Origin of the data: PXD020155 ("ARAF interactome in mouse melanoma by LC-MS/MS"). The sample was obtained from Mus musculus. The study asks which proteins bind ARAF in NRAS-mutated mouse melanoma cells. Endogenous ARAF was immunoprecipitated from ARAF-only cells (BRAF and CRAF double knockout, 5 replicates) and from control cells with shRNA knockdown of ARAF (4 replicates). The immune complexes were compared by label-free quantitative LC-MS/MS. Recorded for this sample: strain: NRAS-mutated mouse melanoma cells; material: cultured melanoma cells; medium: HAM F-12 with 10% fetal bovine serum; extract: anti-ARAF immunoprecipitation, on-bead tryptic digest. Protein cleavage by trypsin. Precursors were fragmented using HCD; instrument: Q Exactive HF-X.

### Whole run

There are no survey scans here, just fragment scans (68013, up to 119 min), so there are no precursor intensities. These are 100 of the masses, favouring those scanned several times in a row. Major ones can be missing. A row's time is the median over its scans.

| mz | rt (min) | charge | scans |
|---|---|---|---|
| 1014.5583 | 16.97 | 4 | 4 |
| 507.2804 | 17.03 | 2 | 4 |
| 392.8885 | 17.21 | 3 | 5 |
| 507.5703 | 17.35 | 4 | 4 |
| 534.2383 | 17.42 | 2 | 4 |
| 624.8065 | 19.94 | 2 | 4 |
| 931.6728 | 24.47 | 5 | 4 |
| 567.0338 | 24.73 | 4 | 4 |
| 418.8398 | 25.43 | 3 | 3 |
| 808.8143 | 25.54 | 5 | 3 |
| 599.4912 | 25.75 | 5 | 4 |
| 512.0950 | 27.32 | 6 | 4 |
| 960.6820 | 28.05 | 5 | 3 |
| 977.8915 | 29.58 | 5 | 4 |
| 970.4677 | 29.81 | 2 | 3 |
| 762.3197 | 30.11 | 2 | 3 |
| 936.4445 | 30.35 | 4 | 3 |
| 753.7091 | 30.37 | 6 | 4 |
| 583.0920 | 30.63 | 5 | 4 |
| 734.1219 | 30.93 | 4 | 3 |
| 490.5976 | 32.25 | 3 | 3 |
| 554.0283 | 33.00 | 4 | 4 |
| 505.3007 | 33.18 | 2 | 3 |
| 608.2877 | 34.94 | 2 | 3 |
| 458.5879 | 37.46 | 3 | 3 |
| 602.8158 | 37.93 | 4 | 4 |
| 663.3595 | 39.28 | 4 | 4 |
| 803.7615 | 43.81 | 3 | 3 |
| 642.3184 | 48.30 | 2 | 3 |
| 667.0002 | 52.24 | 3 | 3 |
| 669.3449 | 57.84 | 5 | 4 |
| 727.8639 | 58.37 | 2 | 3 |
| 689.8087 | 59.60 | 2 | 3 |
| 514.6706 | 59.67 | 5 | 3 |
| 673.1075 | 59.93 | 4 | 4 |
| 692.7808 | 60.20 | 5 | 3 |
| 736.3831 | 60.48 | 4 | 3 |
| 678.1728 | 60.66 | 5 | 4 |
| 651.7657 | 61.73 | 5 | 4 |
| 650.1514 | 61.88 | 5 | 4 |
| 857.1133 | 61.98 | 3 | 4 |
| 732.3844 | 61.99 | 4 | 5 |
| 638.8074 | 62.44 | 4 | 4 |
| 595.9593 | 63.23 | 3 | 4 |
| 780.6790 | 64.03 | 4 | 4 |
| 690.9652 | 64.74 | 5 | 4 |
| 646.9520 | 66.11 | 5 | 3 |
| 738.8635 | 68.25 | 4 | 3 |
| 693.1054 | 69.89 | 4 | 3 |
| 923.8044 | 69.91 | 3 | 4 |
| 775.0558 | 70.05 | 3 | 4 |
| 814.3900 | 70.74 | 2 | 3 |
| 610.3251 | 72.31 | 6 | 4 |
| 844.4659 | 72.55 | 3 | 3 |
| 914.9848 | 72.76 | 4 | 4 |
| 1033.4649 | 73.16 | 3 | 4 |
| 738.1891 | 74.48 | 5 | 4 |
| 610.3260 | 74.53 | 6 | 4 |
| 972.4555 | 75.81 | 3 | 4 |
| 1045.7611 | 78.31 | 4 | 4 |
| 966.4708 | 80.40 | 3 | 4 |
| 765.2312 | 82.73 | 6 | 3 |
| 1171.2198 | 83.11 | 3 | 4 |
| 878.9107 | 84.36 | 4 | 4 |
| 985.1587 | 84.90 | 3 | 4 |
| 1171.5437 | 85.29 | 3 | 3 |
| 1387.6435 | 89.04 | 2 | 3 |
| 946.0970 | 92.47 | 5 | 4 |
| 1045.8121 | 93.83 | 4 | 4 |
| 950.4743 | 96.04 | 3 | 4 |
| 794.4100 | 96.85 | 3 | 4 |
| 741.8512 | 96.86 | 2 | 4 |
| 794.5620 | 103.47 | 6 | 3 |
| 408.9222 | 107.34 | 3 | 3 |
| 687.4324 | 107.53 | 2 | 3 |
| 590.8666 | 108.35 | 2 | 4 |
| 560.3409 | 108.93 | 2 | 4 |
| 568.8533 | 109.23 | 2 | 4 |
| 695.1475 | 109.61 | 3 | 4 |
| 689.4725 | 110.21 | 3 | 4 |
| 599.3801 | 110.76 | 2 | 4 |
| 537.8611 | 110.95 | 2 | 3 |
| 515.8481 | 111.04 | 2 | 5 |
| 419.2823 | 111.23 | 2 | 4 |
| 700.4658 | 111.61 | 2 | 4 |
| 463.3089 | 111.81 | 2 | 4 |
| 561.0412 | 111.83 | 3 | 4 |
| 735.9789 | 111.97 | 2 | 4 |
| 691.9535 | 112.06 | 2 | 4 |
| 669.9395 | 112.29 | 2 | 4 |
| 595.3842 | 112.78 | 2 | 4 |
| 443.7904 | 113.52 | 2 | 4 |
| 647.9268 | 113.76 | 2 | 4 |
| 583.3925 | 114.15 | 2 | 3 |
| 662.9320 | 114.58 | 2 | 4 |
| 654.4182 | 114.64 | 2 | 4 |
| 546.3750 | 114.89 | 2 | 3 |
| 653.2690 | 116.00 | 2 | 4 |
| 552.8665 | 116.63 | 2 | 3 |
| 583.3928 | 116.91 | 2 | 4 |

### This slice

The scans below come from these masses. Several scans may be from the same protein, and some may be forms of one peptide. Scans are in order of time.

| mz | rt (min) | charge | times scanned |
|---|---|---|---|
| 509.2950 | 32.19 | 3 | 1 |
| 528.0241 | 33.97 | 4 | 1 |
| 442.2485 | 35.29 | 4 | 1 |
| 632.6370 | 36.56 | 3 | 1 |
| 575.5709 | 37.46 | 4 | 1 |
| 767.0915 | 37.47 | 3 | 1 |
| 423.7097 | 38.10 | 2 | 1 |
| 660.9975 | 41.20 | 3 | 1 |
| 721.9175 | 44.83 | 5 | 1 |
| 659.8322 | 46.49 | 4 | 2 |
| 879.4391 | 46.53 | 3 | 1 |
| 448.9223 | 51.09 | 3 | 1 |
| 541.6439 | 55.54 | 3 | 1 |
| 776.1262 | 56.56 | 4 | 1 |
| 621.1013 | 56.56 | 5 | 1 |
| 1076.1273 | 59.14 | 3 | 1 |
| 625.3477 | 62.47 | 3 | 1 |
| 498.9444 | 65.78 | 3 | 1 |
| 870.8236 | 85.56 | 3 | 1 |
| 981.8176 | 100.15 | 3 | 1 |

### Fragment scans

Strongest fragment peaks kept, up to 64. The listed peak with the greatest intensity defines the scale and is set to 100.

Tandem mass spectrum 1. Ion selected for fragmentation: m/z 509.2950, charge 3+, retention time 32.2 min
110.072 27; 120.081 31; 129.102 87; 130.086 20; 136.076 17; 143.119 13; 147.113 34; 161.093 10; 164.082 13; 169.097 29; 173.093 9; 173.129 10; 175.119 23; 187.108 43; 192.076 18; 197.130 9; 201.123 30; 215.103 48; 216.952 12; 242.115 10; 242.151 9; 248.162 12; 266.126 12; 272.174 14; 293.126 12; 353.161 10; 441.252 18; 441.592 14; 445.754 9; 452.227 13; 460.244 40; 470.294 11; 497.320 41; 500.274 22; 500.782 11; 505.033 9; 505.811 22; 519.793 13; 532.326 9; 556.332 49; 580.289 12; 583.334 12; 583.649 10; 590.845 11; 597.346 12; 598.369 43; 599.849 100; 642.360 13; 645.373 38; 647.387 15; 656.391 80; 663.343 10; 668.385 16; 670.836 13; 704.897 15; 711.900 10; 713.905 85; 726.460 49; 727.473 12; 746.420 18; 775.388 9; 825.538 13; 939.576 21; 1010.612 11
Peak assignments: 175.119: y1 +R, 272.174: y2 +P, 497.320: y4 +PK, 598.369: y5 +T, 726.460: y6 +K, 825.538: y7 +V, 939.576: y8 +N, 470.294: y8²⁺, 1010.612: y9 +A, 505.811: y9²⁺, 556.332: y10²⁺ +T, 599.849: y11²⁺ +S, 656.391: y12²⁺ +L, 713.905: y13²⁺ +D, 215.103: b2 +VD, 590.845: y11-H2O²⁺, 647.387: y12-H2O²⁺, 704.897: y13-H2O²⁺, 187.108: a2, 173.093: internal-TA, 173.129: internal-LS-CO, 201.123: internal-LS
Proposed peptides:
1. VDLSTANVKTPKPR, near certain, 99%

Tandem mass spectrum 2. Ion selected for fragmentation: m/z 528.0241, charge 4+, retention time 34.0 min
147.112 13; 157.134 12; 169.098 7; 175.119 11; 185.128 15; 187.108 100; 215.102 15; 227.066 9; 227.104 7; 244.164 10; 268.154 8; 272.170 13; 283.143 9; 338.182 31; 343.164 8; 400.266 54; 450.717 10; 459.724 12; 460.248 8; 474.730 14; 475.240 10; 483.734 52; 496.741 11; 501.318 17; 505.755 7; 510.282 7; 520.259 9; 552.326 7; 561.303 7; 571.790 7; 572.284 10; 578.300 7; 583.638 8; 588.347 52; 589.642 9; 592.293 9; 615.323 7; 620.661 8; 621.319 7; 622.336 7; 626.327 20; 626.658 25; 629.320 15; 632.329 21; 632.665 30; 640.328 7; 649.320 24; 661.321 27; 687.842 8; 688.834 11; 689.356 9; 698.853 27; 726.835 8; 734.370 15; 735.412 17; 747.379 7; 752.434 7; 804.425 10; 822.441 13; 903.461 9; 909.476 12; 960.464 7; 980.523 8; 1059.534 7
Peak assignments: 147.112: y1 +K, 400.266: y3 +PR, 501.318: y4 +T, 588.347: y5 +S, 735.412: y6 +F, 822.441: y7 +S, 909.476: y8 +S, 980.523: y9 +A, 589.642: y15³⁺, 632.329: y16³⁺ +Q, 215.102: b2 +DV, 343.164: b3 +Q, 903.461: b7, 687.842: b12²⁺, 804.425: y7-H2O, 592.293: b10-NH3²⁺, 187.108: a2, 632.665: y16³⁺ M+1
Proposed peptides:
1. DVQEFRKPEASSFSTPRK, near certain, 99%

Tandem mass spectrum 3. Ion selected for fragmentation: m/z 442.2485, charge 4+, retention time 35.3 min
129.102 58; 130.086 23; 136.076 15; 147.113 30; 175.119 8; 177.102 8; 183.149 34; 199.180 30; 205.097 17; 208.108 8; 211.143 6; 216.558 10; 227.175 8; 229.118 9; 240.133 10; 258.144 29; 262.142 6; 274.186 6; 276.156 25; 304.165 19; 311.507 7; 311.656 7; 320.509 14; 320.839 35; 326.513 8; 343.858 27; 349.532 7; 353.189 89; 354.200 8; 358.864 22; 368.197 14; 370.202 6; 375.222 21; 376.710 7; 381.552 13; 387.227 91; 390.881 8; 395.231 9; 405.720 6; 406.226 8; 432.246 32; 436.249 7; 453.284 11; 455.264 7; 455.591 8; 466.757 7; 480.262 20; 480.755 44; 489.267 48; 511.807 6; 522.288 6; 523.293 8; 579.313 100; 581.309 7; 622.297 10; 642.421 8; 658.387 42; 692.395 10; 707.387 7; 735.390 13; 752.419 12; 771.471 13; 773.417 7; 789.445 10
Peak assignments: 147.113: y1 +K, 276.156: y2 +E, 375.222: y3 +V, 522.288: y4 +F, 579.313: y5 +G, 692.395: y6 +I, 789.445: y7 +P, 395.231: y7²⁺, 622.297: b5, 311.656: b5²⁺, 208.108: b5³⁺, 735.390: b6 +L, 368.197: b6²⁺, 432.246: b7²⁺ +K, 489.267: b8²⁺ +N, 326.513: b8³⁺, 358.864: b9³⁺ +P, 129.102: y1-H2O, 130.086: y1-NH3, 258.144: y2-H2O, 480.262: b8-H2O²⁺, 480.755: b8-NH3²⁺, 177.102: internal-GF-CO, 183.149: internal-PI-CO, 205.097: internal-GF, 211.143: internal-PI, 229.118: internal-VE, 304.165: internal-GFV, 453.284: internal-LKNP
Proposed peptides:
1. HQREALKNPIGFVEK, near certain, 99%

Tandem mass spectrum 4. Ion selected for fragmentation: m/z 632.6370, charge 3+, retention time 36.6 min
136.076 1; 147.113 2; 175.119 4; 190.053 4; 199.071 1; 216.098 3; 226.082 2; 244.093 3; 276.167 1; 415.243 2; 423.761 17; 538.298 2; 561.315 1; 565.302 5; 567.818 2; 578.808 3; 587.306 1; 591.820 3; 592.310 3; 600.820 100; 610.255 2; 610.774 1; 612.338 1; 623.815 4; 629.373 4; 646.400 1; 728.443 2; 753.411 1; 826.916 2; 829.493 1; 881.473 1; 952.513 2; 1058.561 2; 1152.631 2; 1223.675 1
Peak assignments: 147.113: y1 +K, 753.411: y6, 881.473: y7 +Q, 952.513: y8 +A, 1152.631: y10 +SL, 1223.675: y11 +A, 612.338: y11²⁺, 826.916: y15²⁺, 244.093: b2 +NE, 567.818: y10-H2O²⁺, 226.082: b2-H2O, 216.098: a2, 136.076: immonium Y
Proposed peptides:
1. NEGENEASLAQYKESVK, very likely, 90%

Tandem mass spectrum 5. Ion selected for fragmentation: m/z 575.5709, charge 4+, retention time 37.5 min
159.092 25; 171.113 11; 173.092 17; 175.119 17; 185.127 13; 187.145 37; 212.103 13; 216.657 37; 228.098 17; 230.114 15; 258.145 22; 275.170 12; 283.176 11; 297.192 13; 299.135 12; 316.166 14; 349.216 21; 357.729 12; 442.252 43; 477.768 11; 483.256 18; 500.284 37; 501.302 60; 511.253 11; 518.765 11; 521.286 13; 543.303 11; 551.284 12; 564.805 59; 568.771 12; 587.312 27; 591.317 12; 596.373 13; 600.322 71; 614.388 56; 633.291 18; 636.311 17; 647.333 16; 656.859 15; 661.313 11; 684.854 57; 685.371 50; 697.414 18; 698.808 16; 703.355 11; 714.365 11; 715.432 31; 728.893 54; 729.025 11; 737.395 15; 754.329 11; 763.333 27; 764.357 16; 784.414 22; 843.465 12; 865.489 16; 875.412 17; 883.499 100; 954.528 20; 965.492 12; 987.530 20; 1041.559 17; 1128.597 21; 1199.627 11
Peak assignments: 275.170: y2 +QK, 500.284: y5 +PGA, 587.312: y6 +S, 883.499: y9 +PAK, 442.252: y9²⁺, 954.528: y10 +A, 477.768: y10²⁺, 1041.559: y11 +S, 521.286: y11²⁺, 1128.597: y12 +S, 564.805: y12²⁺, 1199.627: y13 +A, 600.322: y13²⁺, 656.859: y14²⁺ +L, 685.371: y15²⁺ +G, 728.893: y16²⁺ +S, 501.302: b5, 614.388: b6 +L, 715.432: b7 +T, 987.530: b10 +QSG, 258.145: y2-NH3, 483.256: y5-NH3, 865.489: y9-H2O, 591.317: y13-H2O²⁺, 283.176: b3-H2O, 596.373: b6-H2O, 697.414: b7-H2O, 349.216: b7-H2O²⁺, 784.414: b17-NH3²⁺, 171.113: internal-GL, 173.092: internal-AT, 185.127: internal-LA, 212.103: internal-TQ-H2O, 230.114: internal-TQ, 297.192: internal-PAK
Proposed peptides:
1. KATSLLTQSGLASSAPAKSPGAQK, near certain, 99%

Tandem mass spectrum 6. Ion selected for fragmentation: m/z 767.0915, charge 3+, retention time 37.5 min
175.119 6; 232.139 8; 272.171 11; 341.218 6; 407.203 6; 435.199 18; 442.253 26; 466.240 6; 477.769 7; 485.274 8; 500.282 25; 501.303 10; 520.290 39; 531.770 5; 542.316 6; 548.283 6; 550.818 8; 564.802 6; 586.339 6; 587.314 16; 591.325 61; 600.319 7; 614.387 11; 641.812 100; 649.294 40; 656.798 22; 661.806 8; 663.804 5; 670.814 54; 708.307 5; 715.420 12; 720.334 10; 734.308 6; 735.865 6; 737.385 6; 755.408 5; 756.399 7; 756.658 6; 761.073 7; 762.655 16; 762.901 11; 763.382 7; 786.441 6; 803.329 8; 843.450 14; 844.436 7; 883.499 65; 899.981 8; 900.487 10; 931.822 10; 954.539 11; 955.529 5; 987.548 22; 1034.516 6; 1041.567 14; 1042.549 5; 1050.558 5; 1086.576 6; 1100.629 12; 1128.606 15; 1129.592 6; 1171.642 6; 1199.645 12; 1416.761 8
Same neutral mass as scan 5, in a different charge state and at about the same time. The peaks in common include scan 5's y9²⁺, y10, y10²⁺, y11, y12, y12²⁺, y13 and y13²⁺.
Peak assignments: 500.282: y5, 587.314: y6 +S, 715.420: y7 +K, 786.441: y8 +A, 883.499: y9 +P, 442.253: y9²⁺, 954.539: y10 +A, 477.769: y10²⁺, 1041.567: y11 +S, 1128.606: y12 +S, 564.802: y12²⁺, 1199.645: y13 +A, 600.319: y13²⁺, 843.450: y18²⁺, 899.981: y19²⁺ +L, 1050.558: y22²⁺ +TSL, 501.303: b5, 614.387: b6 +L, 987.548: b10, 1100.629: b11 +L, 550.818: b11²⁺, 586.339: b12²⁺ +A, 1416.761: b15 +SSA, 900.487: b19²⁺, 591.325: y13-H2O²⁺, 485.274: b10-H2O²⁺, 542.316: b11-NH3²⁺
Proposed peptides:
1. KATSLLTQSGLASSAPAKSPGAQK, near certain, 99%

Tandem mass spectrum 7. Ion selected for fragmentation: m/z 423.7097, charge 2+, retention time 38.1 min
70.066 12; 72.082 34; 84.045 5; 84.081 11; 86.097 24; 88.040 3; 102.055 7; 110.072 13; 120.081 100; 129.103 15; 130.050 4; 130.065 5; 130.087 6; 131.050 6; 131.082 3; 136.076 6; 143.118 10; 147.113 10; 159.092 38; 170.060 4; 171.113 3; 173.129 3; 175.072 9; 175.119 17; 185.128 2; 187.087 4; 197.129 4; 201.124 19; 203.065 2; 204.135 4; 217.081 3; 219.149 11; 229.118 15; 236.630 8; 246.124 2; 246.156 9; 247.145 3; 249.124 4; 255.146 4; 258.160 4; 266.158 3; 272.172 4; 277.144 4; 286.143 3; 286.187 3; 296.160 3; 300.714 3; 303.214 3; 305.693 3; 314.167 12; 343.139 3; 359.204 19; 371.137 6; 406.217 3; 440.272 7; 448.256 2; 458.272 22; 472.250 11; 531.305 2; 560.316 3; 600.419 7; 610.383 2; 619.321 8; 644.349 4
Peak assignments: 175.119: y1 +R, 272.172: y2 +P, 359.204: y3 +S, 458.272: y4 +V, 644.349: y5 +W, 203.065: b2 +DS, 255.146: y2-NH3, 314.167: y5-NH3²⁺, 371.137: b3-H2O, 88.040: a1, 175.072: a2, 70.066: immonium P, 72.082: immonium V, 159.092: immonium W
Proposed peptides:
1. DSWVSPR, near certain, 99%

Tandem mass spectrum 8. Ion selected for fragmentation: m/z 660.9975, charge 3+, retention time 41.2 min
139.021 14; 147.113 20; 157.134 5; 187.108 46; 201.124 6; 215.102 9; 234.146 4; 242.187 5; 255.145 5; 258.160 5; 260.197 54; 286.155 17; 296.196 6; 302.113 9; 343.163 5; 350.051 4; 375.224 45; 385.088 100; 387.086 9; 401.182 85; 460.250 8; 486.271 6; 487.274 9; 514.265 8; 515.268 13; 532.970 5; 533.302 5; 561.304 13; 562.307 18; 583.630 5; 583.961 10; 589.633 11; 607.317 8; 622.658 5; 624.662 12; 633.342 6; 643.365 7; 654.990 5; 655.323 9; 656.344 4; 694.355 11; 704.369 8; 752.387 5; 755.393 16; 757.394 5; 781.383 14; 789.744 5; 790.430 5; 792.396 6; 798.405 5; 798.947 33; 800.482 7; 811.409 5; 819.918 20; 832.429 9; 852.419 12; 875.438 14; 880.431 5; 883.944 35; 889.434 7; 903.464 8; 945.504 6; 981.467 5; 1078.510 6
Relative to scan 2, the neutral mass is about 128.10 Da lighter. The peaks in common include that scan's b2, b3 and b7. Moved by the same mass: scan 2's y5 to 460.250 (y4 here), y6 to 607.317 (y5 here), y7 to 694.355 (y6 here), y8 to 781.383 (y7 here), y9 to 852.419 (y8 here).
Peak assignments: 460.250: y4, 607.317: y5 +F, 694.355: y6 +S, 781.383: y7 +S, 852.419: y8 +A, 981.467: y9 +E, 1078.510: y10 +P, 755.393: y13²⁺ +FRK, 819.918: y14²⁺ +E, 883.944: y15²⁺ +Q, 589.633: y15³⁺, 622.658: y16³⁺ +V, 215.102: b2 +DV, 343.163: b3 +Q, 903.464: b7, 255.145: y2-NH3, 811.409: y14-NH3²⁺, 875.438: y15-NH3²⁺, 187.108: a2, 654.990: precursor-H2O³⁺, 655.323: precursor-NH3³⁺
Proposed peptides:
1. DVQEFRKPEASSFSTPR, near certain, 99%

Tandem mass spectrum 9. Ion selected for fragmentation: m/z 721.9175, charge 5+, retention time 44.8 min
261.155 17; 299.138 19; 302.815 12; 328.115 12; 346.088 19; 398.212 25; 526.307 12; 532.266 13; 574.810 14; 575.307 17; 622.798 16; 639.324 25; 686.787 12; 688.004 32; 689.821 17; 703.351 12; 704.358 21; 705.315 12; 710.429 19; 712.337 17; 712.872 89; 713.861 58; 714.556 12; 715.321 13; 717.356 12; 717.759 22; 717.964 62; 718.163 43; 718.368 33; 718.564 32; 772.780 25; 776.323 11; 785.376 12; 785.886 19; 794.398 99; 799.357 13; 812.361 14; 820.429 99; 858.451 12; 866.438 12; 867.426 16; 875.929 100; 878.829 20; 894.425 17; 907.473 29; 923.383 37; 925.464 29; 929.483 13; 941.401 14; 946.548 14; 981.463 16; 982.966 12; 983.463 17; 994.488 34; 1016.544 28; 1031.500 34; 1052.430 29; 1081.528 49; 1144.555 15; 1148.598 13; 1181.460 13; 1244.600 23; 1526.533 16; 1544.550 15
Peak assignments: 261.155: y2 +NK, 398.212: y3 +H, 526.307: y4 +K, 710.429: y6 +AL, 946.548: y8 +HV, 1148.598: y10 +SD, 574.810: y10²⁺, 639.324: y11²⁺ +E, 712.872: y12²⁺ +F, 794.398: y13²⁺ +Y, 875.929: y14²⁺ +Y, 925.464: y15²⁺ +V, 982.966: y16²⁺ +D, 1031.500: y17²⁺ +P, 688.004: y17³⁺, 812.361: b8, 941.401: b9 +E, 1544.550: b14, 772.780: b14²⁺, 878.829: b16²⁺ +PD, 704.358: y12-NH3²⁺, 785.886: y13-NH3²⁺, 867.426: y14-NH3²⁺, 923.383: b9-H2O, 1052.430: b10-H2O, 1181.460: b11-H2O, 1526.533: b14-H2O, 328.115: internal-DDP, 346.088: internal-DDD, 575.307: y10²⁺ M+1, 983.463: y16²⁺ M+1
Proposed peptides:
1. ESASQHTAEEEDDDPDVYYFESDHVALKHNK, near certain, 99%

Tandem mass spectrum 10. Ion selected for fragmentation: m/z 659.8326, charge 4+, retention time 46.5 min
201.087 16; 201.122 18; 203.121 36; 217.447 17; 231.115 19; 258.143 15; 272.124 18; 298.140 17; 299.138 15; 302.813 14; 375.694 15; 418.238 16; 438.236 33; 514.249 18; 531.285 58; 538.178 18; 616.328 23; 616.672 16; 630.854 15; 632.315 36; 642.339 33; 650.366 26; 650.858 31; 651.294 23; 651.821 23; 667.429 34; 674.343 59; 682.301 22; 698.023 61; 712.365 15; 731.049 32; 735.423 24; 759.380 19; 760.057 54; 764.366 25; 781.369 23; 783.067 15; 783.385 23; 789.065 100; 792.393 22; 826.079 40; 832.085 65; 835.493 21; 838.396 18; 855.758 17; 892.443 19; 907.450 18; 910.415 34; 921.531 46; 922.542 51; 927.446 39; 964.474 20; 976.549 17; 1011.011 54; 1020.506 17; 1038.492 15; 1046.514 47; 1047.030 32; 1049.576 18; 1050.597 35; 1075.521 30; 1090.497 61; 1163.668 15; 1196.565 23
Peak assignments: 438.236: y3 +YQK, 682.301: y5 +ED, 781.369: y6 +V, 910.415: y7 +E, 1038.492: y8 +K, 1196.565: y10 +GT, 1011.011: y17²⁺, 674.343: y17³⁺, 1046.514: y18²⁺ +A, 698.023: y18³⁺, 731.049: y19³⁺ +V, 760.057: y20³⁺ +S, 789.065: y21³⁺ +S, 832.085: y22³⁺ +E, 855.758: y23³⁺ +A, 272.124: b3 +AAE, 258.143: y2-NH3, 1020.506: y8-H2O, 712.365: b14-NH3²⁺
Proposed peptides:
1. AAESSVAPSREELLGTKEVEDYQK, near certain, 99%

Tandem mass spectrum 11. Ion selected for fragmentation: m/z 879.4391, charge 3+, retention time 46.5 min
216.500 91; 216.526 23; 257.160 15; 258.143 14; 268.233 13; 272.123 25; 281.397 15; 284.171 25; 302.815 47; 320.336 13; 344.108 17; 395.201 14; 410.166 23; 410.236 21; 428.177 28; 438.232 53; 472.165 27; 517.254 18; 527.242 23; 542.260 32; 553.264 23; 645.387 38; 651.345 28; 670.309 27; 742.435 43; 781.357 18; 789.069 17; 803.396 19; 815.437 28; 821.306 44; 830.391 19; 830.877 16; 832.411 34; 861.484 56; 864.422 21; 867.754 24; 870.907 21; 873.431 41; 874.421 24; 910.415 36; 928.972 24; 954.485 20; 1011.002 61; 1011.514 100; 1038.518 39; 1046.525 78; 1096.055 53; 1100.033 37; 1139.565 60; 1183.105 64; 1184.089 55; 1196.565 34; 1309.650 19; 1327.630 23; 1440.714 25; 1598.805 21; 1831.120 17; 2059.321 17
Same neutral mass as scan 10, at another charge and at about the same time. The peaks in common include scan 10's b3, y3, y6, y7, y10, y17²⁺ and y18²⁺.
Peak assignments: 438.232: y3 +YQK, 553.264: y4 +D, 781.357: y6 +VE, 910.415: y7 +E, 1038.518: y8 +K, 1139.565: y9 +T, 1196.565: y10 +G, 1309.650: y11 +L, 1011.002: y17²⁺, 1046.525: y18²⁺ +A, 1096.055: y19²⁺ +V, 1183.105: y21²⁺ +SS, 272.123: b3 +AAE, 1327.630: b13, 1440.714: b14 +L, 1598.805: b16 +GT, 1100.033: b21²⁺, 257.160: y2-H2O, 258.143: y2-NH3, 832.411: y14-NH3²⁺, 428.177: b5-H2O, 527.242: b6-H2O, 873.431: precursor-H2O³⁺
Proposed peptides:
1. AAESSVAPSREELLGTKEVEDYQK, very likely, 90%

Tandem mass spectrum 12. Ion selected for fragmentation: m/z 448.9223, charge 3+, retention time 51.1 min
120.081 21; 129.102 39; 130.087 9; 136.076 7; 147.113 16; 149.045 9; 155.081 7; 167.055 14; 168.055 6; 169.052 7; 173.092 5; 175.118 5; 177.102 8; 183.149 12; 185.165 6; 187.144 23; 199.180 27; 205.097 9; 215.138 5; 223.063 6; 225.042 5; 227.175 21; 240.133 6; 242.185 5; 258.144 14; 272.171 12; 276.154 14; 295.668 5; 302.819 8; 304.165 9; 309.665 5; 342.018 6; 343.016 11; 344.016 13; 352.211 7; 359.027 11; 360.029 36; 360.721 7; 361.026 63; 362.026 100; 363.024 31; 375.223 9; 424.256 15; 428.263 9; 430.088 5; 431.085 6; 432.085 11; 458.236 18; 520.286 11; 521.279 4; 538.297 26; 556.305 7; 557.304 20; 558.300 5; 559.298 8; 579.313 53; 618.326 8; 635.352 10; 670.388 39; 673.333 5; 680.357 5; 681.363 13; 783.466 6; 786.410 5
Against scan 3, the neutral mass is about 421.22 Da lighter. Shared peaks include scan 3's y1, y2, y3 and y5.
Peak assignments: 147.113: y1 +K, 276.154: y2 +E, 375.223: y3 +V, 579.313: y5 +GF, 556.305: b5, 129.102: y1-H2O, 130.087: y1-NH3, 258.144: y2-H2O, 424.256: b4-H2O, 538.297: b5-H2O, 635.352: b6-H2O, 173.092: a2, 304.165: internal-GFV, 120.081: immonium F
Proposed peptides:
1. EALKNPIGFVEK, very likely, 90%
Apparently also in the isolation window: ILLVGEPR, 2+, precursor 448.78. Ions: 175.118: y1, 227.175: b2, 272.171: y2, 458.236: y4, 557.304: y5, 670.388: y6, 783.466: y7

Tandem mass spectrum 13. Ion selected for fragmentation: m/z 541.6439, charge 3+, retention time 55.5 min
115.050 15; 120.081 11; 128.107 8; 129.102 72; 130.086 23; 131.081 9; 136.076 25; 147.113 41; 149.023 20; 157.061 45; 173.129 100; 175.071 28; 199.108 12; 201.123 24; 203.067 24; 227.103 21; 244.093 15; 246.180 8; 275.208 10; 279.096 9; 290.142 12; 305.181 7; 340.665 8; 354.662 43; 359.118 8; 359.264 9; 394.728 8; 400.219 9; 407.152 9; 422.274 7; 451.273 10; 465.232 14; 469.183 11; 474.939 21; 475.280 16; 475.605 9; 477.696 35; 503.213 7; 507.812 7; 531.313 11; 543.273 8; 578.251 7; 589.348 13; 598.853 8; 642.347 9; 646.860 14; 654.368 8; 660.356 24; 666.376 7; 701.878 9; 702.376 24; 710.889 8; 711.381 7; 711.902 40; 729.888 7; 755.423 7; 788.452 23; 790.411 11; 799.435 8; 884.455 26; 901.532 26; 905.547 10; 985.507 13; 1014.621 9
Peak assignments: 147.113: y1 +K, 275.208: y2 +K, 422.274: y3 +F, 905.547: y7, 598.853: y9²⁺ +YK, 711.902: y11²⁺ +PE, 474.939: y11³⁺, 201.123: b2 +SL, 129.102: y1-H2O, 130.086: y1-NH3, 654.368: y10-H2O²⁺, 173.129: a2, 120.081: immonium F, 136.076: immonium Y
Proposed peptides:
1. SLPEYKELLQFKK, near certain, 99%
Apparently also in the isolation window: SDQDYILKEGDLVK, 3+, precursor 541.61. Ions: 203.067: b2, 246.180: y2, 359.264: y3, 531.313: y5, 660.356: y6, 788.452: y7, 901.532: y8, 1014.621: y9

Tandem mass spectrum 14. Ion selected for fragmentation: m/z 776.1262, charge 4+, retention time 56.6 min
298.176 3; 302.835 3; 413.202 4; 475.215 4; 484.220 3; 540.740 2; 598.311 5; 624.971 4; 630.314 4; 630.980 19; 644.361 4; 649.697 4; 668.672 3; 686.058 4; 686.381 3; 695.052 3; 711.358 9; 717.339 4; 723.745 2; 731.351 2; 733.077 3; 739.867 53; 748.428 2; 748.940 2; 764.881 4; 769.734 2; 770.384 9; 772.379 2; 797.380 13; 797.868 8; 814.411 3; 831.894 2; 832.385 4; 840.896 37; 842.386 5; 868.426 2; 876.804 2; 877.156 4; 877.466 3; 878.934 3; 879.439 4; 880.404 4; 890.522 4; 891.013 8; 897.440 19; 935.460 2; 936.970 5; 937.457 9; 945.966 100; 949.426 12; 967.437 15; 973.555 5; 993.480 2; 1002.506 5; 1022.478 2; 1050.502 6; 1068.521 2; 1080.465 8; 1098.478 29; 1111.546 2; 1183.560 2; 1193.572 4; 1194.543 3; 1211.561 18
Peak assignments: 644.361: y5, 598.311: y10²⁺, 739.867: y13²⁺ +GPE, 797.380: y14²⁺ +D, 897.440: y16²⁺ +LS, 945.966: y17²⁺ +P, 630.980: y17³⁺, 1002.506: y18²⁺ +L, 668.672: y18³⁺, 1111.546: y20²⁺ +SM, 630.314: b6, 717.339: b7 +S, 880.404: b8 +Y, 967.437: b9 +S, 484.220: b9²⁺, 1098.478: b10 +M, 1211.561: b11 +L, 711.358: b13²⁺ +PL, 840.896: b16²⁺ +SDG, 731.351: y13-NH3²⁺, 936.970: y17-H2O²⁺, 937.457: y17-NH3²⁺, 949.426: b9-H2O, 475.215: b9-H2O²⁺, 1080.465: b10-H2O, 540.740: b10-H2O²⁺, 1194.543: b11-NH3, 831.894: b16-H2O²⁺, 832.385: b16-NH3²⁺, 1183.560: a11, 298.176: internal-PLS, 413.202: internal-PLSD
Proposed peptides:
1. KDGESLSYSMLPLSDGPEGSHNRPQMIR, very likely, 90%

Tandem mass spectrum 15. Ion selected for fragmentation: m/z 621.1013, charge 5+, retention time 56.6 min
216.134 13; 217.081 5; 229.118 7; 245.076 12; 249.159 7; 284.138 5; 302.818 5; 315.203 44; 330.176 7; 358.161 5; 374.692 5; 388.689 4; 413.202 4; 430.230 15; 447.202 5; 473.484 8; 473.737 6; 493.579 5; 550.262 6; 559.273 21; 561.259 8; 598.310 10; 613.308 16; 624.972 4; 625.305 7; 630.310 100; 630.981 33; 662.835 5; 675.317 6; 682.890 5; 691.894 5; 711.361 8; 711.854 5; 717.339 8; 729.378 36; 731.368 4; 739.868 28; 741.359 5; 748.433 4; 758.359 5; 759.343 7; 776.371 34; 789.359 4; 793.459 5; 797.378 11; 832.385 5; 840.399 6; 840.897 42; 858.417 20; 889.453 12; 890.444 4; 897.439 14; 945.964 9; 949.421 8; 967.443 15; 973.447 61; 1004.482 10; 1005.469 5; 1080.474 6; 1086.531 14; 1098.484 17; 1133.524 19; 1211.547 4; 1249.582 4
Same neutral mass as scan 14, in a different charge state and at about the same time. Recurring here: that scan's b13²⁺, b16²⁺, y10²⁺, y13²⁺, y14²⁺, y16²⁺, y17²⁺ and y17³⁺.
Peak assignments: 598.310: y10²⁺, 662.835: y11²⁺ +E, 739.868: y13²⁺ +GP, 493.579: y13³⁺, 797.378: y14²⁺ +D, 897.439: y16²⁺ +LS, 945.964: y17²⁺ +P, 630.981: y17³⁺, 741.359: y20³⁺ +SML, 630.310: b6, 717.339: b7 +S, 967.443: b9 +YS, 1098.484: b10 +M, 1211.547: b11 +L, 711.361: b13²⁺ +PL, 840.897: b16²⁺ +SDG, 731.368: y13-NH3²⁺, 949.421: b9-H2O, 1080.474: b10-H2O, 832.385: b16-NH3²⁺, 973.447: b19-H2O²⁺, 216.134: a2, 217.081: internal-ES, 413.202: internal-PLSD
Proposed peptides:
1. KDGESLSYSMLPLSDGPEGSHNRPQMIR, very likely, 90%
Apparently also in the isolation window: SKNPWYIDEVAEDPAK, 3+, precursor 621.30. Ions: 315.203: y3, 330.176: b3, 430.230: y4, 559.273: y5, 613.308: b5, 729.378: y7, 776.371: b6, 858.417: y8, 889.453: b7, 1004.482: b8, 1086.531: y10, 1133.524: b9

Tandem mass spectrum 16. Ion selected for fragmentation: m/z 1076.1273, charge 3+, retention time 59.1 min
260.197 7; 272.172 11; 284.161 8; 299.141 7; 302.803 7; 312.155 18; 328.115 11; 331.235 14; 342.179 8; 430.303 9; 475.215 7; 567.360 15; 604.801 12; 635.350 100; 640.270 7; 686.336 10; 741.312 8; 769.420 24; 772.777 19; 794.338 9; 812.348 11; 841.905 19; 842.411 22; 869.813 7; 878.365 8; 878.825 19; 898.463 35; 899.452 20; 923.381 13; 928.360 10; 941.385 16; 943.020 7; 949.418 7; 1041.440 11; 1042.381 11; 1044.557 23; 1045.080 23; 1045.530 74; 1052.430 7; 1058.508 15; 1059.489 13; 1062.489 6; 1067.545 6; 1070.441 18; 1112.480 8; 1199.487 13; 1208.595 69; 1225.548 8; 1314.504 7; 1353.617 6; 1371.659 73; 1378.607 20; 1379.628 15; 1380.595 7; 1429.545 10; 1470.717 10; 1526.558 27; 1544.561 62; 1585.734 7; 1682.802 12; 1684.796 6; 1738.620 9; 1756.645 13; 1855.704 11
Against scan 9, this peptide measures about 379.19 Da lighter. Recurring here: scan 9's b8, b9, b14, b14²⁺ and b16²⁺. Shifted by that mass, divided by the ion's charge: that scan's y6 to 331.235 (y3 here), y8 to 567.360 (y5 here), y10 to 769.420 (y7 here), y13²⁺ to 604.801 (y10²⁺ here), y14²⁺ to 686.336 (y11²⁺ here).
Peak assignments: 260.197: y2 +LK, 331.235: y3 +A, 430.303: y4 +V, 567.360: y5 +H, 769.420: y7 +SD, 898.463: y8 +E, 1045.530: y9 +F, 1208.595: y10 +Y, 604.801: y10²⁺, 1371.659: y11 +Y, 686.336: y11²⁺, 1470.717: y12 +V, 1585.734: y13 +D, 1682.802: y14 +P, 841.905: y14²⁺, 640.270: b6, 741.312: b7 +T, 812.348: b8 +A, 941.385: b9 +E, 1070.441: b10 +E, 1199.487: b11 +E, 1314.504: b12 +D, 1429.545: b13 +D, 1544.561: b14 +D, 772.777: b14²⁺, 1756.645: b16 +PD, 878.825: b16²⁺, 1855.704: b17 +V, 928.360: b17²⁺, 794.338: b8-H2O, 923.381: b9-H2O, 1052.430: b10-H2O, 1526.558: b14-H2O, 1738.620: b16-H2O, 869.813: b16-H2O²⁺, 312.155: internal-PDV, 328.115: internal-DDP, 475.215: internal-PDVY, 842.411: y14²⁺ M+1
Proposed peptides:
1. ESASQHTAEEEDDDPDVYYFESDHVALK, near certain, 99%

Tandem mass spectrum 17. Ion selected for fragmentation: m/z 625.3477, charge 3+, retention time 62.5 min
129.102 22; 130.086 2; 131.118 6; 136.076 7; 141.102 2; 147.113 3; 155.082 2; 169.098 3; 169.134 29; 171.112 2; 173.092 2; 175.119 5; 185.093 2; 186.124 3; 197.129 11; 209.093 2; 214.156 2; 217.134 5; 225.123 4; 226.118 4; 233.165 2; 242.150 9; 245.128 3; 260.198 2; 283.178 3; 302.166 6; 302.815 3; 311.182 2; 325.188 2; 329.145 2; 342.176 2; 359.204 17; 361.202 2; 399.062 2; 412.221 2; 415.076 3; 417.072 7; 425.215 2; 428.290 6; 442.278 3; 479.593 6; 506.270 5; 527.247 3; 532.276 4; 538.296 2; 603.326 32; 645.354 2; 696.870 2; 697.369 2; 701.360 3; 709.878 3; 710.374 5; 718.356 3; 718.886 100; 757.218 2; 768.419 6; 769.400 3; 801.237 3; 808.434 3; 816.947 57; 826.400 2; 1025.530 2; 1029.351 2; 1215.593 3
Peak assignments: 175.119: y1 +R, 425.215: y3 +YS, 538.296: y4 +I, 701.360: y5 +Y, 1025.530: y8 +PNL, 718.886: y12²⁺, 768.419: y13²⁺ +V, 816.947: y14²⁺ +P, 242.150: b3 +AGI, 245.128: y2-NH3, 342.176: y5-H2O²⁺, 709.878: y12-H2O²⁺, 710.374: y12-NH3²⁺, 808.434: y14-NH3²⁺, 214.156: a3, 155.082: internal-PG, 169.134: internal-PV-CO, 171.112: internal-GI, 197.129: internal-PV, 311.182: internal-PGR, 325.188: internal-PNL, 527.247: internal-YIYS, 136.076: immonium Y
Proposed peptides:
1. AGIPVPGRTPNLYIYSR, near certain, 99%

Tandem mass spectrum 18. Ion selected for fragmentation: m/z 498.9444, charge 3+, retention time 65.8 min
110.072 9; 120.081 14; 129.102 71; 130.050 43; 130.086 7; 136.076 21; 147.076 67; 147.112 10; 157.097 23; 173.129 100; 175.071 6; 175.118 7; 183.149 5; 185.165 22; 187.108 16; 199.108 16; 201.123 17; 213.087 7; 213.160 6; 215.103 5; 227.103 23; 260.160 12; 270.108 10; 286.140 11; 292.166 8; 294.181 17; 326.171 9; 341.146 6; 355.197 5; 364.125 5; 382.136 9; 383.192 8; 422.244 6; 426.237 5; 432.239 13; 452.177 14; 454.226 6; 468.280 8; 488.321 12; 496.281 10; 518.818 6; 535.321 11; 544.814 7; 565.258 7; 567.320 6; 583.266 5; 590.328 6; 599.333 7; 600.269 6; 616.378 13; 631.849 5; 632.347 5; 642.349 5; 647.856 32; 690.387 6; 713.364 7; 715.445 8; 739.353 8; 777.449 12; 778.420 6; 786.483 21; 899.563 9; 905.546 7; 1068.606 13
Relative to scan 13, the neutral mass is about 128.10 Da lighter. Recurring here: that scan's b2 and y1. Moved by the same mass, divided by the ion's charge: that scan's y3 to 294.181 (y2 here), y7 to 777.449 (y6 here), y11²⁺ to 647.856 (y10²⁺ here), y11³⁺ to 432.239 (y10³⁺ here).
Peak assignments: 147.112: y1 +K, 294.181: y2 +F, 422.244: y3 +Q, 535.321: y4 +L, 777.449: y6 +EL, 905.546: y7 +K, 1068.606: y8 +Y, 599.333: y9²⁺ +E, 647.856: y10²⁺ +P, 432.239: y10³⁺, 201.123: b2 +SL, 129.102: y1-H2O, 130.086: y1-NH3, 590.328: y9-H2O²⁺, 173.129: a2, 120.081: immonium F, 136.076: immonium Y
Proposed peptides:
1. SLPEYKELLQFK, near certain, 99%

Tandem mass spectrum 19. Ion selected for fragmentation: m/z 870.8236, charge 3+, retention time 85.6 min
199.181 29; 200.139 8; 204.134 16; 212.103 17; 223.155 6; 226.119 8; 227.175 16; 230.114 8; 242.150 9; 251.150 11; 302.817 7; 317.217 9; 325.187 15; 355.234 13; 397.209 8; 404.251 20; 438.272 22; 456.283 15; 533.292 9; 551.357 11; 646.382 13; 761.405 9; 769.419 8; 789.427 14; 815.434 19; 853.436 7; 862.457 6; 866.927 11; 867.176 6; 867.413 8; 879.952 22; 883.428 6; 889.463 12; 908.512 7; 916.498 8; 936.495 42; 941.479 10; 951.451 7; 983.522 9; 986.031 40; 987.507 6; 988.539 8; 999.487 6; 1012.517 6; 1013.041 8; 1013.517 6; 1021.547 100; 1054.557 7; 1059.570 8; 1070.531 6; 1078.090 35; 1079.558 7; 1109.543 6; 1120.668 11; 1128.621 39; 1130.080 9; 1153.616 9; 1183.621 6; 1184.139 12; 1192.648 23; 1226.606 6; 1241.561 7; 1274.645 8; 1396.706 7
Peak assignments: 204.134: y2 +GK, 317.217: y3 +L, 404.251: y4 +S, 533.292: y5 +E, 646.382: y6 +L, 761.405: y7 +D, 889.463: y8 +Q, 988.539: y9 +V, 1059.570: y10 +A, 815.434: y15²⁺, 879.952: y16²⁺ +E, 936.495: y17²⁺ +L, 986.031: y18²⁺ +V, 1021.547: y19²⁺ +A, 1078.090: y20²⁺ +I, 1128.621: y21²⁺ +T, 1192.648: y22²⁺ +Q, 227.175: b2 +LL, 355.234: b3 +Q, 456.283: b4 +T, 1013.041: y19-NH3²⁺, 1184.139: y22-NH3²⁺, 438.272: b4-H2O, 551.357: b5-H2O, 199.181: a2, 212.103: internal-QT-H2O, 230.114: internal-QT, 242.150: internal-LQ
Proposed peptides:
1. LLQTIAVLEAQRSQAVQDLESLGK, near certain, 99%

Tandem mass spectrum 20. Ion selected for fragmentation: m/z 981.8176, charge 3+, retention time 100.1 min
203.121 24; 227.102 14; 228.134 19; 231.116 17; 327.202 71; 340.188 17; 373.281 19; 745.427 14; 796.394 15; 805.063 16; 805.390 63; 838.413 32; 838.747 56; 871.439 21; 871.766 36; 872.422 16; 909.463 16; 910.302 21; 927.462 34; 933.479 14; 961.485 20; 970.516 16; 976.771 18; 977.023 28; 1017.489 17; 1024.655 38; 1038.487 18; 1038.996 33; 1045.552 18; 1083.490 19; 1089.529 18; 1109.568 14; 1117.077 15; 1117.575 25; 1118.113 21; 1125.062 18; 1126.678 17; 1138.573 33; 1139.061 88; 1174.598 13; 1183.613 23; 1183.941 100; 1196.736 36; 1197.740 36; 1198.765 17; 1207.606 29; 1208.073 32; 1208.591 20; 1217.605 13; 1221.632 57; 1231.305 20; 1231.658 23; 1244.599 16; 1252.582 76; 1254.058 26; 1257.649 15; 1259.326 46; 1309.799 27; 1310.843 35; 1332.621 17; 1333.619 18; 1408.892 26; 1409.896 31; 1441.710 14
Peak assignments: 1441.710: y12, 1017.489: y16²⁺, 1252.582: y20²⁺, 327.202: b3 +VVQ, 838.413: y6-NH3, 1208.591: y10-H2O
Proposed peptides:
1. VVQLPEIMWDQYTNSLGNFEREFK, toss-up, 60%
2. anything else, toss-up, 40%

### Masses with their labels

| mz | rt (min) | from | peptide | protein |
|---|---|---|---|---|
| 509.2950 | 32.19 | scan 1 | VDLSTANVKTPKPR | Mrps31 |
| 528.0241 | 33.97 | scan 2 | DVQEFRKPEASSFSTPRK | Rsl1d1 |
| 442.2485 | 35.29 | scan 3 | HQREALKNPIGFVEK | Zzz3 |
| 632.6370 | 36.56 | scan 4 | NEGENEASLAQYKESVK | Mrps35 |
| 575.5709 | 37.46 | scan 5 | KATSLLTQSGLASSAPAKSPGAQK | Rsl1d1 |
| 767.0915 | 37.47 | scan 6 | KATSLLTQSGLASSAPAKSPGAQK | Rsl1d1 |
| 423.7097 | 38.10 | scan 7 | DSWVSPR | Zzz3 |
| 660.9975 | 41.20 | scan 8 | DVQEFRKPEASSFSTPR | Rsl1d1 |
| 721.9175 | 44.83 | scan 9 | ESASQHTAEEEDDDPDVYYFESDHVALKHNK | Zzz3 |
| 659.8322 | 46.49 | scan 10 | AAESSVAPSREELLGTKEVEDYQK | Mrps35 |
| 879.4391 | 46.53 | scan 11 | AAESSVAPSREELLGTKEVEDYQK | Mrps35 |
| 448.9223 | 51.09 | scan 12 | EALKNPIGFVEK | Zzz3 |
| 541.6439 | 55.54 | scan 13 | SLPEYKELLQFKK | Zzz3 |
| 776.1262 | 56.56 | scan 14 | KDGESLSYSMLPLSDGPEGSHNRPQMIR | Zzz3 |
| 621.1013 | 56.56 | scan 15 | KDGESLSYSMLPLSDGPEGSHNRPQMIR | Zzz3 |
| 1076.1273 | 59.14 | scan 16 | ESASQHTAEEEDDDPDVYYFESDHVALK | Zzz3 |
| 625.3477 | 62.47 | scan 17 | AGIPVPGRTPNLYIYSR | Zzz3 |
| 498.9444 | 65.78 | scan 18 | SLPEYKELLQFK | Zzz3 |
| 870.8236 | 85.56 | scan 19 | LLQTIAVLEAQRSQAVQDLESLGK | Zzz3 |
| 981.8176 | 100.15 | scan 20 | VVQLPEIMWDQYTNSLGNFEREFK (uncertain) | Zzz3, if the peptide is right |

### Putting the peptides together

- Scans 2, 5, 6 and 8: 3 peptides of Ribosomal L1 domain-containing protein 1 (Rsl1d1, Q8BVY0). These scans cover residues 308-331 and 415-432 of its 452 residues.
- Scans 3, 7, 9, 12, 13, 14, 15, 16, 17, 18 and 19: 10 peptides of ZZ-type zinc finger-containing protein 3 (Zzz3, Q6KAQ7). These scans cover residues 85-91, 478-508, 513-551, 619-646, 716-732 and 795-807 of its 910 residues. Scan 20 may belong here too.
- Scans 4, 10 and 11: 2 peptides of Small ribosomal subunit protein mS35 (Mrps35, Q8BJZ4). These scans cover residues 268-291 and 298-314 of its 320 residues.